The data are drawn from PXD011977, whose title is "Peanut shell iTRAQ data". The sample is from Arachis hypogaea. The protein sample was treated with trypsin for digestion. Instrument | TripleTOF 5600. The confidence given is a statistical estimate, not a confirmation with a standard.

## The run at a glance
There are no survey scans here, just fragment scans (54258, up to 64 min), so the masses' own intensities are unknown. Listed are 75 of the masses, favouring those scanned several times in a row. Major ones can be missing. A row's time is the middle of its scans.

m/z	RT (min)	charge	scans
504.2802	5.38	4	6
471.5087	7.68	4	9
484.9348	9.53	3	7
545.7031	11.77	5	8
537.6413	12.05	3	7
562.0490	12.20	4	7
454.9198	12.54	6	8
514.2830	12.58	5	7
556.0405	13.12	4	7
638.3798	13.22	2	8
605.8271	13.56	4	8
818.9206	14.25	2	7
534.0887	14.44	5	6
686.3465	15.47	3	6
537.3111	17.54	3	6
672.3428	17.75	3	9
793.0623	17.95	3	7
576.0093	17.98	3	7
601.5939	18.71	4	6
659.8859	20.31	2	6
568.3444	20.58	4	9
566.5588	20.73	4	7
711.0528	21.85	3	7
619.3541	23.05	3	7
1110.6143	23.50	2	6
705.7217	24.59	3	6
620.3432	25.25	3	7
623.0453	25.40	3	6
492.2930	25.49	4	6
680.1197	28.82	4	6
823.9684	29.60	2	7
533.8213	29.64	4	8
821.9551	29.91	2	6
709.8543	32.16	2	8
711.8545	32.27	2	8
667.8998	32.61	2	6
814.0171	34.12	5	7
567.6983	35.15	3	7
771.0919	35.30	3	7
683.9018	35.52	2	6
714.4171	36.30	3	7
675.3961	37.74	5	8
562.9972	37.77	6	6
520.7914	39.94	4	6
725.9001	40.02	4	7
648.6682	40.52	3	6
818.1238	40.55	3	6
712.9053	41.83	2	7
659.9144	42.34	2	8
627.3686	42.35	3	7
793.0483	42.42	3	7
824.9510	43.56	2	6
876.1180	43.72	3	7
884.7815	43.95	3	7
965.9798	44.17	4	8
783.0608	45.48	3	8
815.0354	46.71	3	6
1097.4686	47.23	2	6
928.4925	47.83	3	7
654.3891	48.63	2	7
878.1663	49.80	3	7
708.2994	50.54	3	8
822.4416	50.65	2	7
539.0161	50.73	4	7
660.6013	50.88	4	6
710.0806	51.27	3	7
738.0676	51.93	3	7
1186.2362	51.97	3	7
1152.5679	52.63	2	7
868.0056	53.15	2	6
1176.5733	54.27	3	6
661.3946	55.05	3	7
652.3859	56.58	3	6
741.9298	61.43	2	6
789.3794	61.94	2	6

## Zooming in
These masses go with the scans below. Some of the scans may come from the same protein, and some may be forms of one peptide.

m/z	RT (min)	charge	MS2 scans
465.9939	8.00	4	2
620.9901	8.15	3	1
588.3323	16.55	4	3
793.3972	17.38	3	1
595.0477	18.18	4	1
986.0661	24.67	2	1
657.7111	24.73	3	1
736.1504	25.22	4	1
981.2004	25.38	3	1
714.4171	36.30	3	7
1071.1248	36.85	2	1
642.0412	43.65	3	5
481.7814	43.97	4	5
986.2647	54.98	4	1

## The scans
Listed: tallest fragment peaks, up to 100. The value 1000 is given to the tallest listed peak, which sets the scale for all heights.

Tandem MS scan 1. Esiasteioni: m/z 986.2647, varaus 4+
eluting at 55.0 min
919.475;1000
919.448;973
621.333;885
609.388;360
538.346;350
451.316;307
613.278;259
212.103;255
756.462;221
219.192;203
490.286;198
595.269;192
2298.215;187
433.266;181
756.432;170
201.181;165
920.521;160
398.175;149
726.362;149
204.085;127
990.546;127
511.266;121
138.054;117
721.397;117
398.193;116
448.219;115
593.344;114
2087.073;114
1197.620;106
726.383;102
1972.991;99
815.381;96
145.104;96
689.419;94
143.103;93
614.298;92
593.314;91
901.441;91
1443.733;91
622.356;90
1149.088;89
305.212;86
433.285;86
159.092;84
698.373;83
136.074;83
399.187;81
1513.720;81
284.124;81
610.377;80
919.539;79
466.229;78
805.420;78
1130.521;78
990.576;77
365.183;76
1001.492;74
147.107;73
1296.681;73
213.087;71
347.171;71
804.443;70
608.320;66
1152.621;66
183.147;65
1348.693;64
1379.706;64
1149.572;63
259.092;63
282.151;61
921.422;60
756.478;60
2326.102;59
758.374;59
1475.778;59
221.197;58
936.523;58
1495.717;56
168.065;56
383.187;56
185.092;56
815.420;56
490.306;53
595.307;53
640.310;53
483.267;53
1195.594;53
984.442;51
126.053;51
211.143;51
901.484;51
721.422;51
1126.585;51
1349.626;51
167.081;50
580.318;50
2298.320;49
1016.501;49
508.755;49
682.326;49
Sequence: [+304.2054]-QGMPSNPPSTTEIPLPNWLTQEDLAYFASK[+304.2054] via the M+1 peak
How sure: 0.85
Alternative assignments: anything else [0.15]
From: soluble epoxide hydrolase (Ahy_B06g081002, A0A444YJP7)
Assignments: b6 (919.448); b3 (621.333); y3 (609.388); y2 (538.346); y1 (451.316); internal-PPSTTE (613.278); y4 (756.462); b2 (490.286); b1 (433.266); y6 (990.546); internal-LPNW (511.266); internal-PLPNWL (721.397); a3 (593.344); y15 (2087.073); y14-NH3 (1972.991); b6-H2O (901.441); y17^2+ (1149.088); intact tag (305.212); imm W (159.092); imm Y (136.074); b12-H2O (1513.720); b5 (805.420); y10 (1475.778); internal-PPST (383.187); b7 (1016.501)

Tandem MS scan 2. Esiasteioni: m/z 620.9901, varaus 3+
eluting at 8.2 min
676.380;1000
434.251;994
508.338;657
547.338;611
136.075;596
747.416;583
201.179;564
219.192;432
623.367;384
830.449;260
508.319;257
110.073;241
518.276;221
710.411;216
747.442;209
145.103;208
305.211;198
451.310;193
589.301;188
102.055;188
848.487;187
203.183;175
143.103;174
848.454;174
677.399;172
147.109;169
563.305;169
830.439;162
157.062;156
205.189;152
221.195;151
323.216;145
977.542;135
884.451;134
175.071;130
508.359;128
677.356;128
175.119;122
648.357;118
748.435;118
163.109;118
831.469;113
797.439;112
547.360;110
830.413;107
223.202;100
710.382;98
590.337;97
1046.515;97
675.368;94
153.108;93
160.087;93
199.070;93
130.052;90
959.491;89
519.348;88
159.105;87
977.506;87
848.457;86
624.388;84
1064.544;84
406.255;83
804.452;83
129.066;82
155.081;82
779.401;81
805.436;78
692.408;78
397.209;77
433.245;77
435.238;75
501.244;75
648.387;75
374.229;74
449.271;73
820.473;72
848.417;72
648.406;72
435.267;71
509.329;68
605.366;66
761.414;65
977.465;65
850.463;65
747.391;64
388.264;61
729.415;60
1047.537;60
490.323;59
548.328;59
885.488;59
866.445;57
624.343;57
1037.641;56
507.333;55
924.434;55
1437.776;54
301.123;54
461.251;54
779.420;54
Sequence: [+304.2054]-ELEATESSSDGK[+304.2054]
How sure: 0.99
From: Core domain-containing protein (Ahy_A06g028205, A0A445CQN0)
Assignments: b3 (676.380); b1 (434.251); y2 (508.338); b2 (547.338); b4 (747.416); y3 (623.367); b5-H2O (830.449); y4 (710.411); intact tag (305.211); y1 (451.310); imm E (102.055); y6 (884.451); y5 (797.439); b7-H2O (1046.515); b6-H2O (959.491); a2 (519.348); b6 (977.506); b5 (848.457); b7 (1064.544); a1 (406.255); a3 (648.387); a5 (820.473); y3-H2O (605.366); b4-H2O (729.415); y6-H2O (866.445); y5-H2O (779.420)

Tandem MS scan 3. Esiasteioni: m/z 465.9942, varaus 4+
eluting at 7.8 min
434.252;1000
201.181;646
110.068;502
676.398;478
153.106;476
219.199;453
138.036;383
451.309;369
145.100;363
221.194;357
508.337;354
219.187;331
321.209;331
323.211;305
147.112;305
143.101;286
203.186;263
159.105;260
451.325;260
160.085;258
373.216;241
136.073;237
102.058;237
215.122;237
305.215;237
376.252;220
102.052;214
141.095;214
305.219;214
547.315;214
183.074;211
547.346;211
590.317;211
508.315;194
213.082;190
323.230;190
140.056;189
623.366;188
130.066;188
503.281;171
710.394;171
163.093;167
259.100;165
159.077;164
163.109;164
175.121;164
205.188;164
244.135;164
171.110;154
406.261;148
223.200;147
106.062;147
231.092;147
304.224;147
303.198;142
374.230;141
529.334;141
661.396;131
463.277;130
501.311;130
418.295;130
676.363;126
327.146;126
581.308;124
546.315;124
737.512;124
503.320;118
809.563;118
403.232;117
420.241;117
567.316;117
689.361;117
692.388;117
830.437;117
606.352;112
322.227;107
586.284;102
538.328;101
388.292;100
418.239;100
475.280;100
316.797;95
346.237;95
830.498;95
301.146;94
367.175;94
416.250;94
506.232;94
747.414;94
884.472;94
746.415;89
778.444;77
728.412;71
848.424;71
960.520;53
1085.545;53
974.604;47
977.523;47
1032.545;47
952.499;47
Same neutral mass as scan 2, in a different charge state and at about the same time. The peaks in common include that scan's b1, b2, b4, b6, y2, y3, y4 and y6.
Sequence: [+304.2054]-ELEATESSSDGK[+304.2054]
How sure: 0.99
From: Core domain-containing protein (Ahy_A06g028205, A0A445CQN0)
Assignments: b1 (434.252); y2 (508.337); y1 (451.325); b2 (547.346); y3 (623.366); y4 (710.394); a1 (406.261); b2-H2O (529.334); y4-H2O (692.388); y3-NH3 (606.352); b4 (747.414); y6 (884.472); b6 (977.523)

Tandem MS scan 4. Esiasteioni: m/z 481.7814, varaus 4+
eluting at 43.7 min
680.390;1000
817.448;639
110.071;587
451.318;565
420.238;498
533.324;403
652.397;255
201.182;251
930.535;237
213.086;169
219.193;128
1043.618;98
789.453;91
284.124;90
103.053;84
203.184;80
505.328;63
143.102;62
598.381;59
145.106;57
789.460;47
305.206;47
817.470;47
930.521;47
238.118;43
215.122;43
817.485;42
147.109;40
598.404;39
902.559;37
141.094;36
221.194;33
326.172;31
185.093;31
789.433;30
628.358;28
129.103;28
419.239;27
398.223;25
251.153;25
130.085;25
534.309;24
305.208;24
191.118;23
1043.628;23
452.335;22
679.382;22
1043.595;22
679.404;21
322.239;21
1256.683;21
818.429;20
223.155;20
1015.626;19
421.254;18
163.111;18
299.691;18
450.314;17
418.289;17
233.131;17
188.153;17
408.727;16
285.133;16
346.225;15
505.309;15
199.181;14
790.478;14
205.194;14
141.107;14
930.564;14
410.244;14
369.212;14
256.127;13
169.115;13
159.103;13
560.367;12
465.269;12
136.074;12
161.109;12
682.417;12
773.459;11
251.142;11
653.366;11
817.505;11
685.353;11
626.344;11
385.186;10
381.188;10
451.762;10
Sequence: [+304.2054]-DLFHLLPDAFK[+304.2054]
How sure: 0.99
From: Ketol-acid reductoisomerase, chloroplastic (Ahy_B02g057799, A0A445ADB6)
Assignments: b3 (680.390); b4 (817.448); imm H (110.071); y1 (451.318); b1 (420.238); b2 (533.324); a3 (652.397); b5 (930.535); internal-PD (213.086); b6 (1043.618); a4 (789.453); internal-PDA (284.124); a2 (505.328); y2 (598.381); internal-LPD (326.172); internal-PD-CO (185.093); b8^2+ (628.358); a6 (1015.626); internal-FH (285.133)

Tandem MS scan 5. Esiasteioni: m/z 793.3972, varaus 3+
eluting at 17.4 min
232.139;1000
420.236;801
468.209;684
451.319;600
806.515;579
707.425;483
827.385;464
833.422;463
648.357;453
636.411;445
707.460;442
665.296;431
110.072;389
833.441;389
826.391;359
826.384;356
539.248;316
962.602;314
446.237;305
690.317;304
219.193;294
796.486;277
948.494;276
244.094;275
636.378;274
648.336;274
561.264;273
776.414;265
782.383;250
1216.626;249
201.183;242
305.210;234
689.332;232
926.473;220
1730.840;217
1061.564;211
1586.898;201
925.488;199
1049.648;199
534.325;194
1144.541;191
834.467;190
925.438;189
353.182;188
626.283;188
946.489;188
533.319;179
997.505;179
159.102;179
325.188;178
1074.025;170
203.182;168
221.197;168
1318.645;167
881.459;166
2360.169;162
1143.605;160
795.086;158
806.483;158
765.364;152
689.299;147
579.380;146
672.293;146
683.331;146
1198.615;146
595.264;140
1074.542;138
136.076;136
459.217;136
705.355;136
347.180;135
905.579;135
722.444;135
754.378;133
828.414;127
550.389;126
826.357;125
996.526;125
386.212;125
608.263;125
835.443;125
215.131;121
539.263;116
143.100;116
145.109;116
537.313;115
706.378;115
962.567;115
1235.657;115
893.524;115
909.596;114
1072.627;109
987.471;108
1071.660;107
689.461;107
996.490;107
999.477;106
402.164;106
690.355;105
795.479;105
Sequence: [+304.2054]-DIN[+0.9840]GAGINSSFAVHQDVDGR via the M+1 peak
How sure: 0.85
Alternative assignments: anything else [0.15]
From: Ketol-acid reductoisomerase, chloroplastic (Ahy_B02g057799, A0A445ADB6)
Assignments: y2 (232.139); b1 (420.236); y7 13C (827.385); b6 (833.422); b3 (648.357); imm H (110.072); y7 (826.384); y4 (446.237); internal-N[+0.9840]GA (244.094); y5 (561.264); b5 (776.414); b10-H2O (1216.626); y6 (689.332); b2 13C (534.325); y8 (925.438); b2 (533.319); y6-NH3 (672.293); y9 (996.490)

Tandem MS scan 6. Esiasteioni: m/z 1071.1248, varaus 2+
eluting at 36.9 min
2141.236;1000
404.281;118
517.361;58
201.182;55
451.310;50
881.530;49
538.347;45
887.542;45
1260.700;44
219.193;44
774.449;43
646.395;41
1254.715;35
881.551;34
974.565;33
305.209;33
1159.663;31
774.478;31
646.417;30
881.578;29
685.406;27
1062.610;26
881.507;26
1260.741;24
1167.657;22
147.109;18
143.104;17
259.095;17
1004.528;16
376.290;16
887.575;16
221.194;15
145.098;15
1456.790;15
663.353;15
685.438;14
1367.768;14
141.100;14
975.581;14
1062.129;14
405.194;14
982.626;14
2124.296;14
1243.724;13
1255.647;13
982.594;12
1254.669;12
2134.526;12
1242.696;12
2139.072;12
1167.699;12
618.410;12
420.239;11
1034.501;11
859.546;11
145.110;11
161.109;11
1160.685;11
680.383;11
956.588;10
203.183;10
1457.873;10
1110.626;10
Sequence: [+304.2054]-VLEQLSGQTPVFSK[+304.2054]
How sure: 0.99
From: 60S ribosomal protein L11 (Ahy_B10g100608, A0A444WXD7)
Assignments: p (2141.236); b1 (404.281); b2 (517.361); y1 (451.310); y5 (881.530); y2 (538.347); b5 (887.542); b9 (1260.700); y9 (1254.715); b6 (974.565); intact tag (305.209); b8 (1159.663); b4 (774.478); b3 (646.417); y3 (685.406); p-NH3^2+ (1062.610); y8 (1167.657); a1 (376.290); y10 (1367.768); p-H2O^2+ (1062.129); y6 (982.594); b9-H2O (1242.696); a3 (618.410); a5 (859.546); b6-H2O (956.588); y7 (1110.626)

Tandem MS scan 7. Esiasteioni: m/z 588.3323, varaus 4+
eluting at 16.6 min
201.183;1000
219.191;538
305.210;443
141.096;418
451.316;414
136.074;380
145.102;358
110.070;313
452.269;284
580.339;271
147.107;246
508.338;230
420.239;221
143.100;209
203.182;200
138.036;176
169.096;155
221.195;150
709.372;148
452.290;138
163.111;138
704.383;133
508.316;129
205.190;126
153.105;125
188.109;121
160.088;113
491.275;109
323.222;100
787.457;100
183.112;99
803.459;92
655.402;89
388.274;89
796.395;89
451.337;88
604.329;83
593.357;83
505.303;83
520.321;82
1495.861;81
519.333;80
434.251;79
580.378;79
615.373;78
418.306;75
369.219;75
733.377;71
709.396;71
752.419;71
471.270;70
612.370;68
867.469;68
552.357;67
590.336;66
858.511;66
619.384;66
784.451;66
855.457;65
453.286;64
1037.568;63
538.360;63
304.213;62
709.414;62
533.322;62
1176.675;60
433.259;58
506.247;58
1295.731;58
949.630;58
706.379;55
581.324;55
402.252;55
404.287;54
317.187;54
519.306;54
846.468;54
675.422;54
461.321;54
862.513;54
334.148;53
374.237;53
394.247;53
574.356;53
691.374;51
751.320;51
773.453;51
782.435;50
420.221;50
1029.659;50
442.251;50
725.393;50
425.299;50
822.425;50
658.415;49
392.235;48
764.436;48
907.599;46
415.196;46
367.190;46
Sequence: [+304.2054]-FQEPGK[+304.2054]AEAEFGK[+304.2054]
How sure: 0.90
From: soluble epoxide hydrolase (Ahy_B06g081002, A0A444YJP7)
Assignments: intact tag (305.210); y1 (451.316); b2 (580.339); y2 (508.338); b3 (709.372); b1 (452.290); y3 (655.402); b8 (1495.861); y4 (784.451); y7-H2O (1037.568); b6 (1295.731); b3-H2O (691.374); y9-NH3^2+ (764.436)

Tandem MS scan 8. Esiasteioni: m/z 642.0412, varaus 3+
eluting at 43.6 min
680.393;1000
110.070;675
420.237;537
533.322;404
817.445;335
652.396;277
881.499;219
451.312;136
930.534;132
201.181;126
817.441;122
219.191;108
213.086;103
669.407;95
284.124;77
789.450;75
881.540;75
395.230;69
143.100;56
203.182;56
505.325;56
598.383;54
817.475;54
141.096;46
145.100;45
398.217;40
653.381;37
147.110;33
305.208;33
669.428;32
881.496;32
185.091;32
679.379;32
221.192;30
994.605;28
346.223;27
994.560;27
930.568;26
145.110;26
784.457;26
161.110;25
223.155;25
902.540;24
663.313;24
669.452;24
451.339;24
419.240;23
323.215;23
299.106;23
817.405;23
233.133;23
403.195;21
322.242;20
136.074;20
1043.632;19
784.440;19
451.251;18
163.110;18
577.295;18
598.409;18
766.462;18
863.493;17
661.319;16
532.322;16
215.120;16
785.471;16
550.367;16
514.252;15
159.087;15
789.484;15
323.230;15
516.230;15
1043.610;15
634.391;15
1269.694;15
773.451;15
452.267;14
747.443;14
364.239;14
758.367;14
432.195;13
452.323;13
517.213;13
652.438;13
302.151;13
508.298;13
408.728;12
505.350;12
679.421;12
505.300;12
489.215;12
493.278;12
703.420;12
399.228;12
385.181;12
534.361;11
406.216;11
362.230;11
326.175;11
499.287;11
The same neutral mass as scan 4, at another charge and at about the same time. Shared peaks include that scan's b1, b2, b3, b4, b5, b6, y1 and y2.
Sequence: [+304.2054]-DLFHLLPDAFK[+304.2054]
How sure: 0.99
From: Ketol-acid reductoisomerase, chloroplastic (Ahy_B02g057799, A0A445ADB6)
Assignments: b3 (680.393); imm H (110.070); b1 (420.237); b2 (533.322); b4 (817.445); a3 (652.396); y5 (881.499); y1 (451.312); b5 (930.534); internal-PD (213.086); internal-PDA (284.124); a4 (789.450); a2 (505.325); y2 (598.383); internal-LFH (398.217); y3 (669.428); internal-PD-CO (185.091); y6 (994.605); y4 (784.457); a5 (902.540); y5-H2O (863.493); b6 (1043.610)

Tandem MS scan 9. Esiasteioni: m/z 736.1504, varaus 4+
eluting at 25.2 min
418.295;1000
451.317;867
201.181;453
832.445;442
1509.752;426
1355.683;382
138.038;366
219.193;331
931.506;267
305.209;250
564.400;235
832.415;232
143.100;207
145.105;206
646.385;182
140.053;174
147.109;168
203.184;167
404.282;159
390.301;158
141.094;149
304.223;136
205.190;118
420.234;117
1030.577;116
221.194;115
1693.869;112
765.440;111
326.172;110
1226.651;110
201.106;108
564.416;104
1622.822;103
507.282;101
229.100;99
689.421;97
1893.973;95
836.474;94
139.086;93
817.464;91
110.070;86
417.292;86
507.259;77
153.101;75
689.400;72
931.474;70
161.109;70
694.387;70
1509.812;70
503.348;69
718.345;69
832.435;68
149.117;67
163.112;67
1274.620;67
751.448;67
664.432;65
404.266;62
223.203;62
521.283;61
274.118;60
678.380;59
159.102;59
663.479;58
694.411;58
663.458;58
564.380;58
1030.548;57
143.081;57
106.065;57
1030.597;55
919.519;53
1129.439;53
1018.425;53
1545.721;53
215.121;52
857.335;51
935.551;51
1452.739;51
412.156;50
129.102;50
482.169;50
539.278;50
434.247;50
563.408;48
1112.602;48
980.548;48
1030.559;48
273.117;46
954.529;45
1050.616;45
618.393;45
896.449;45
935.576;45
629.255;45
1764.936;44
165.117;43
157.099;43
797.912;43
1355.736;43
Sequence: [+304.2054]-VVADAGHSANEPGIAAELVAANEK[+304.2054]
How sure: 0.99
From: Proline iminopeptidase (Ahy_B10g100816, A0A444WXU4)
Assignments: y1 (451.317); b13 (1509.752); b11 (1355.683); b1 (404.282); b15 (1693.869); y4 (765.440); b10 (1226.651); b14 (1622.822); b4 (689.421); b17 (1893.973); y5 (836.474); b6 (817.464); imm H (110.070); b2 (503.348); b8^2+ (521.283); y3 (694.411); y6 (935.551); b12 (1452.739); internal-PGIAAE (539.278); b9 (1112.602); internal-SAN (273.117); b7 (954.529); b16 (1764.936)
Probably co-isolated: [+304.2054]-DSPLDVVVVNDSGGVK[+304.2054] (3+, m/z 736.74): y4 (664.432); b5 (832.435); b6 (931.506); b7 (1030.577)

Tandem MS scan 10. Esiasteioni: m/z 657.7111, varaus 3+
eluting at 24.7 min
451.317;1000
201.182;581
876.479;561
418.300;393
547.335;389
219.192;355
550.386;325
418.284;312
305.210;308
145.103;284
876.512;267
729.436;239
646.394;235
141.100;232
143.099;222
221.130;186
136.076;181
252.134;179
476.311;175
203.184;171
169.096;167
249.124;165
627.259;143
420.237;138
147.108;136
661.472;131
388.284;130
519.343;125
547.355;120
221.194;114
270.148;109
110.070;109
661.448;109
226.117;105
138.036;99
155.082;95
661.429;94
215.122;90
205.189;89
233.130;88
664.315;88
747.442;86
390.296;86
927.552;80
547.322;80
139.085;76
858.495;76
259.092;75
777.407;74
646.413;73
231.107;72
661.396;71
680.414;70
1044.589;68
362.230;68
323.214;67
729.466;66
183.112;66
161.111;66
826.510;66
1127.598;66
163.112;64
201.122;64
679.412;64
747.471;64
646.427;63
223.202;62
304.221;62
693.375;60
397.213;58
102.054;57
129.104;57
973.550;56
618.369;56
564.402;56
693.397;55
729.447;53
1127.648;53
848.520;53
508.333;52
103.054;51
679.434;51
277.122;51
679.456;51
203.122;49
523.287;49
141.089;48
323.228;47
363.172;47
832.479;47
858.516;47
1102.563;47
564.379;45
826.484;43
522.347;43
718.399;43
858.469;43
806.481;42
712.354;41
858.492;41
Sequence: [+304.2054]-IEVTEPATFEVK[+304.2054]
How sure: 0.99
From: Single-stranded DNA binding protein Ssb-like OB fold domain-containing protein (Ahy_B08g093437, A0A444Y629)
Assignments: y1 (451.317); b1 (418.300); b2 (547.335); y2 (550.386); intact tag (305.210); b5 (876.512); a2 (519.343); y3-H2O (661.429); b4 (747.442); a1 (390.296); y5 (927.552); y11^2+ (777.407); b3 (646.413); b7 (1044.589); y4 (826.510); imm E (102.054); b6 (973.550); b4-H2O (729.447); y3 (679.434); b5-H2O (858.492)

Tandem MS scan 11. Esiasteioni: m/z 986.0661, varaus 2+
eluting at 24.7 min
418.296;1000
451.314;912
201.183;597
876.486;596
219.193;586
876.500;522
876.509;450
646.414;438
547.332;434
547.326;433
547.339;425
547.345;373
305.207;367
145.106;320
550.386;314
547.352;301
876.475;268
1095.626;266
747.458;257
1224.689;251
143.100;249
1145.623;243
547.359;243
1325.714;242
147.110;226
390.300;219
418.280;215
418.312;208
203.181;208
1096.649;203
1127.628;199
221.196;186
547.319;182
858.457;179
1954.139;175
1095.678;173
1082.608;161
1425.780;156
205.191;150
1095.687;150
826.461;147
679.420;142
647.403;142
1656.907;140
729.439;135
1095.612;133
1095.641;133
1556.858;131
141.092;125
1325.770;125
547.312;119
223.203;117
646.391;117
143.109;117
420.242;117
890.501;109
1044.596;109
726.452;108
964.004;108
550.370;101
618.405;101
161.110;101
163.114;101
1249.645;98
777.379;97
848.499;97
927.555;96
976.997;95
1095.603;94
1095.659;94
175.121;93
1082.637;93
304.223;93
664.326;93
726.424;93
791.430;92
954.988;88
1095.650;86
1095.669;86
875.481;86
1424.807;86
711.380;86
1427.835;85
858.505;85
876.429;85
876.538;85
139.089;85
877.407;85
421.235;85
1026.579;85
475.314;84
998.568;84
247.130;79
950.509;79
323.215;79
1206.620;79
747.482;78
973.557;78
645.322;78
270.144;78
The same neutral mass as scan 10, in a different charge state and at about the same time. Shared peaks include scan 10's b4, b5, b6, b7, y1, y2, y3 and y5.
Sequence: [+304.2054]-IEVTEPATFEVK[+304.2054]
How sure: 0.99
From: Single-stranded DNA binding protein Ssb-like OB fold domain-containing protein (Ahy_B08g093437, A0A444Y629)
Assignments: b1 (418.296); y1 (451.314); b5 (876.500); b3 (646.414); b2 (547.339); y2 (550.386); b4 (747.458); y8 (1224.689); b8 (1145.623); y9 (1325.714); a1 (390.300); b8-H2O (1127.628); y3 (679.420); b4-H2O (729.439); y7 (1095.641); b7 (1044.596); a3 (618.405); y5 (927.555); y10 (1424.807); b7-H2O (1026.579); y6 (998.568); b6 (973.557); internal-PATFEV (645.322); internal-PAT (270.144)

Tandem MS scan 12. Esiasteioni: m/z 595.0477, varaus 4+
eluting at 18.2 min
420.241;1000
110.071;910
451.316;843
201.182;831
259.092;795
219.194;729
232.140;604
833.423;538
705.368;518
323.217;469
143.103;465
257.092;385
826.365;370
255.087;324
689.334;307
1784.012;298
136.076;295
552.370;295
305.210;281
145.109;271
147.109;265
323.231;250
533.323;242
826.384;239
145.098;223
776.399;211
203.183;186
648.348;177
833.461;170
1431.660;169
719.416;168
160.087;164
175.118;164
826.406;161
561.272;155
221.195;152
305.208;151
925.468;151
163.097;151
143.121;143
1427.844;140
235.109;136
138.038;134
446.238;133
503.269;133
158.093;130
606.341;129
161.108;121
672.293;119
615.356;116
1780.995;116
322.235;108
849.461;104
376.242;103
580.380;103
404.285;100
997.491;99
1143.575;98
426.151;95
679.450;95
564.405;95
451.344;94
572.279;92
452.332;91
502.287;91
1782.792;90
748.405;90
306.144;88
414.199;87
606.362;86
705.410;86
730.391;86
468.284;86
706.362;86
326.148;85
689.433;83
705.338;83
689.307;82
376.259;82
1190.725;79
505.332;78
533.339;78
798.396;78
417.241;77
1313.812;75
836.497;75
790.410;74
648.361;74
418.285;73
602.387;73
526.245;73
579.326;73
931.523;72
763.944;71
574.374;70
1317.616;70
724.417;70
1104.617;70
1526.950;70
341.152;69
Sequence: [+304.2054]-DIN[+0.9840]GAGINSSFAVHQDVDGR
How sure: 0.99
From: Ketol-acid reductoisomerase, chloroplastic (Ahy_B02g057799, A0A445ADB6)
Assignments: b1 (420.241); imm H (110.071); y2 (232.140); b6 (833.423); b4 (705.368); y6 (689.334); intact tag (305.210); b2 (533.323); y7 (826.384); b5 (776.399); b3 (648.348); y13 (1431.660); y1 (175.118); y5 (561.272); y4 (446.238); y1-NH3 (158.093); y6-NH3 (672.293); y10 (1143.575); y10^2+ (572.279); internal-SFA (306.144); a2 (505.332); y12 (1317.616)

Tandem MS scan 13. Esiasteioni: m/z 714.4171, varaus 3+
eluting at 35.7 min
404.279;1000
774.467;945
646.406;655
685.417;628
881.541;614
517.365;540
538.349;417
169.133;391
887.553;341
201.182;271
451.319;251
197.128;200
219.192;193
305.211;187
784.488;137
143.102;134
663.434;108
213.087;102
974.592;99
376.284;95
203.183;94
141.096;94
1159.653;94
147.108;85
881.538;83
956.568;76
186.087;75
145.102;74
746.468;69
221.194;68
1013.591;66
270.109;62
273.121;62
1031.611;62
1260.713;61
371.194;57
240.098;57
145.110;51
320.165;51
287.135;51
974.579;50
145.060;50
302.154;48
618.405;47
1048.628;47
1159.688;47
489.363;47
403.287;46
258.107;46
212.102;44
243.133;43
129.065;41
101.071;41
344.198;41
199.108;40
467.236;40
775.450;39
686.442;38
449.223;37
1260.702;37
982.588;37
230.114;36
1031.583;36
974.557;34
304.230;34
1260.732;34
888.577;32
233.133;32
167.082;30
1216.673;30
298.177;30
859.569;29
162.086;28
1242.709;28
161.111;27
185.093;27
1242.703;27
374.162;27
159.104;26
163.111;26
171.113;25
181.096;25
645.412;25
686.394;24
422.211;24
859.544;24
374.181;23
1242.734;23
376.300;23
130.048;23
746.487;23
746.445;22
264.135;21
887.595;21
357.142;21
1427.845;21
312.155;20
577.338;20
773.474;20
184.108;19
Same neutral mass as scan 6, in a different charge state. The peaks in common include that scan's b6, b8, b9, y1, y2, y3, y5 and y6.
Sequence: [+304.2054]-VLEQLSGQTPVFSK[+304.2054]
How sure: 0.99
From: 60S ribosomal protein L11 (Ahy_B10g100608, A0A444WXD7)
Assignments: b1 (404.279); b4 (774.467); b3 (646.406); y3 (685.417); y5 (881.541); b2 (517.365); y2 (538.349); internal-PV-CO (169.133); b5 (887.553); y1 (451.319); internal-PV (197.128); intact tag (305.211); y4 (784.488); a1 (376.284); b8 (1159.653); b6-H2O (956.568); internal-GQ (186.087); a4 (746.468); b7-H2O (1013.591); internal-SGQ (273.121); b7 (1031.611); b9 (1260.713); internal-LEQ (371.194); internal-EQ-H2O (240.098); internal-GQT (287.135); b6 (974.579); internal-SG (145.060); a3 (618.405); a2 (489.363); internal-EQ (258.107); internal-QT-H2O (212.102); internal-LE (243.133); imm Q (101.071); internal-PVF (344.198); internal-TP (199.108); y6 (982.588); internal-QT (230.114); internal-TPV (298.177); b9-H2O (1242.703); internal-TP-CO (171.113); internal-TP-H2O (181.096)

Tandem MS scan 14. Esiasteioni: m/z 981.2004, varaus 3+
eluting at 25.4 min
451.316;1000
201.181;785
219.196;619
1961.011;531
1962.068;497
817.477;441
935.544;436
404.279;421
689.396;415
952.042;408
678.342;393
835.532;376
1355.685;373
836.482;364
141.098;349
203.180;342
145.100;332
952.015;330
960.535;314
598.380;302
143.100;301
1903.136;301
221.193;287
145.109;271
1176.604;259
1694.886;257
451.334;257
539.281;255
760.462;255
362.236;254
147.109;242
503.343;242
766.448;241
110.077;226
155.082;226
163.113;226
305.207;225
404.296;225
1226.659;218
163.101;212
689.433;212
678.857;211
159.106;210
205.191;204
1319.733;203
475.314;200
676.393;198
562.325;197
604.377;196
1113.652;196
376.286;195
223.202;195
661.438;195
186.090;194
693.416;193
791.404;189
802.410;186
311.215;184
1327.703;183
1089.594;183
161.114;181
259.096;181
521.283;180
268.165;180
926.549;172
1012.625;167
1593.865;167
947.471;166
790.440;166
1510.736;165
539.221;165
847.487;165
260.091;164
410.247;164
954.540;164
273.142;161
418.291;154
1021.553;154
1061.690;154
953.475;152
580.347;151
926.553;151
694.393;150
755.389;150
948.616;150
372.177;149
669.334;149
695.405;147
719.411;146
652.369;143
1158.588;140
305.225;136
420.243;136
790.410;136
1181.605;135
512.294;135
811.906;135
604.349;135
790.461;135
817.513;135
The same neutral mass as scan 9, at another charge and at about the same time. Recurring here: scan 9's b6, b7, b8^2+, b10, b11, y1, y5 and y6.
Sequence: [+304.2054]-VVADAGHSANEPGIAAELVAANEK[+304.2054]
How sure: 0.99
From: Proline iminopeptidase (Ahy_B10g100816, A0A444WXU4)
Assignments: y1 (451.316); b6 (817.477); y6 (935.544); b1 (404.279); b11^2+ (678.342); b11 (1355.685); y5 (836.482); internal-PGIAAE (539.281); b5 (760.462); b2 (503.343); b10 (1226.659); y10 (1319.733); y3-H2O (676.393); a1 (376.286); b8^2+ (521.283); internal-PGI (268.165); b17^2+ (947.471); b7 (954.540); y3 (694.393); b13^2+ (755.389); b11-H2O^2+ (669.334); b22^2+ (1181.605)

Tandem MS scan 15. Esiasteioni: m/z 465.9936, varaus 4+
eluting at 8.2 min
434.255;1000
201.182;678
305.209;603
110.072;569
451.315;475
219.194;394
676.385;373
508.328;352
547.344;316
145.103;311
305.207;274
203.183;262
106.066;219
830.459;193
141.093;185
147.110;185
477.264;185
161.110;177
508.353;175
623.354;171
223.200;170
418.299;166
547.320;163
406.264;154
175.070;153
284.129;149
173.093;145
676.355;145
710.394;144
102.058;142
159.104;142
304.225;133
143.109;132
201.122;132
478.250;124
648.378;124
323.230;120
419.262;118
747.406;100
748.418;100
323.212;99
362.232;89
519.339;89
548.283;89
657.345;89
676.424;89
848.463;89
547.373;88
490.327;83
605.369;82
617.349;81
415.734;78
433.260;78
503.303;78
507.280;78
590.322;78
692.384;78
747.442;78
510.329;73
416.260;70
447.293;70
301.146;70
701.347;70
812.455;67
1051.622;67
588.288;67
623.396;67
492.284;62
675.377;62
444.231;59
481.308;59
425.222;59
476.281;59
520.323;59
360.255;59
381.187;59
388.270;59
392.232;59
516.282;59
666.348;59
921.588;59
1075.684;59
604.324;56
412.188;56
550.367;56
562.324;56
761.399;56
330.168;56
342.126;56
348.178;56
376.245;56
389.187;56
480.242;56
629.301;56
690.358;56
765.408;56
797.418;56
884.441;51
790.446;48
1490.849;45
The same precursor as scan 3 and at about the same time. The peaks in common include that scan's b1, b2, b4, y1, y2, y3 and y4.
Sequence: [+304.2054]-ELEATESSSDGK[+304.2054]
How sure: 0.99
From: Core domain-containing protein (Ahy_A06g028205, A0A445CQN0)
Assignments: b1 (434.255); intact tag (305.209); y1 (451.315); b3 (676.385); y2 (508.328); b2 (547.344); b5-H2O (830.459); y3 (623.354); a1 (406.264); y4 (710.394); a3 (648.378); b4 (747.406); a2 (519.339); b5 (848.463); y2-H2O (490.327); y4-H2O (692.384); y5 (797.418); y6 (884.441)

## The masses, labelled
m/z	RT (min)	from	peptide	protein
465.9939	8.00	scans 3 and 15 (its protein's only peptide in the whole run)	[+304.2054]-ELEATESSSDGK[+304.2054]	Core domain-containing protein (A0A445CQN0) (rests on one peptide)
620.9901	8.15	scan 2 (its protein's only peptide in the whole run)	[+304.2054]-ELEATESSSDGK[+304.2054]	Core domain-containing protein (A0A445CQN0) (rests on one peptide)
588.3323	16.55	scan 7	[+304.2054]-FQEPGK[+304.2054]AEAEFGK[+304.2054]	soluble epoxide hydrolase (A0A444YJP7)
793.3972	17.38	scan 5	[+304.2054]-DIN[+0.9840]GAGINSSFAVHQDVDGR via the M+1 peak	Ketol-acid reductoisomerase, chloroplastic (A0A445ADB6)
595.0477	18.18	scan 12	[+304.2054]-DIN[+0.9840]GAGINSSFAVHQDVDGR	Ketol-acid reductoisomerase, chloroplastic (A0A445ADB6)
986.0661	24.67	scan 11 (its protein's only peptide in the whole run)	[+304.2054]-IEVTEPATFEVK[+304.2054]	Single-stranded DNA binding protein Ssb-like OB fold domain-containing protein (A0A444Y629) (rests on one peptide)
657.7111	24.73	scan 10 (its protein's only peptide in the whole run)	[+304.2054]-IEVTEPATFEVK[+304.2054]	Single-stranded DNA binding protein Ssb-like OB fold domain-containing protein (A0A444Y629) (rests on one peptide)
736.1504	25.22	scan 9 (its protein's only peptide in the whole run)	[+304.2054]-VVADAGHSANEPGIAAELVAANEK[+304.2054]	Proline iminopeptidase (A0A444WXU4) (rests on one peptide)
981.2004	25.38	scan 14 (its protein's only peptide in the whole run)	[+304.2054]-VVADAGHSANEPGIAAELVAANEK[+304.2054]	Proline iminopeptidase (A0A444WXU4) (rests on one peptide)
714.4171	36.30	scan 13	[+304.2054]-VLEQLSGQTPVFSK[+304.2054]	60S ribosomal protein L11 (A0A444WXD7)
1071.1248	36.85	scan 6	[+304.2054]-VLEQLSGQTPVFSK[+304.2054]	60S ribosomal protein L11 (A0A444WXD7)
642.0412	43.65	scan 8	[+304.2054]-DLFHLLPDAFK[+304.2054]	Ketol-acid reductoisomerase, chloroplastic (A0A445ADB6)
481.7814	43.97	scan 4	[+304.2054]-DLFHLLPDAFK[+304.2054]	Ketol-acid reductoisomerase, chloroplastic (A0A445ADB6)
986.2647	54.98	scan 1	[+304.2054]-QGMPSNPPSTTEIPLPNWLTQEDLAYFASK[+304.2054] via the M+1 peak	soluble epoxide hydrolase (A0A444YJP7)

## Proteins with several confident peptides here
- Scans 1 and 7: 2 peptides of soluble epoxide hydrolase (Ahy_B06g081002, A0A444YJP7). These scans cover residues 512-524 and 548-577 of its 676 residues.
- Scans 4, 5, 8 and 12: 2 peptides of Ketol-acid reductoisomerase, chloroplastic (Ahy_B02g057799, A0A445ADB6). These scans cover residues 110-120 and 264-283 of its 593 residues.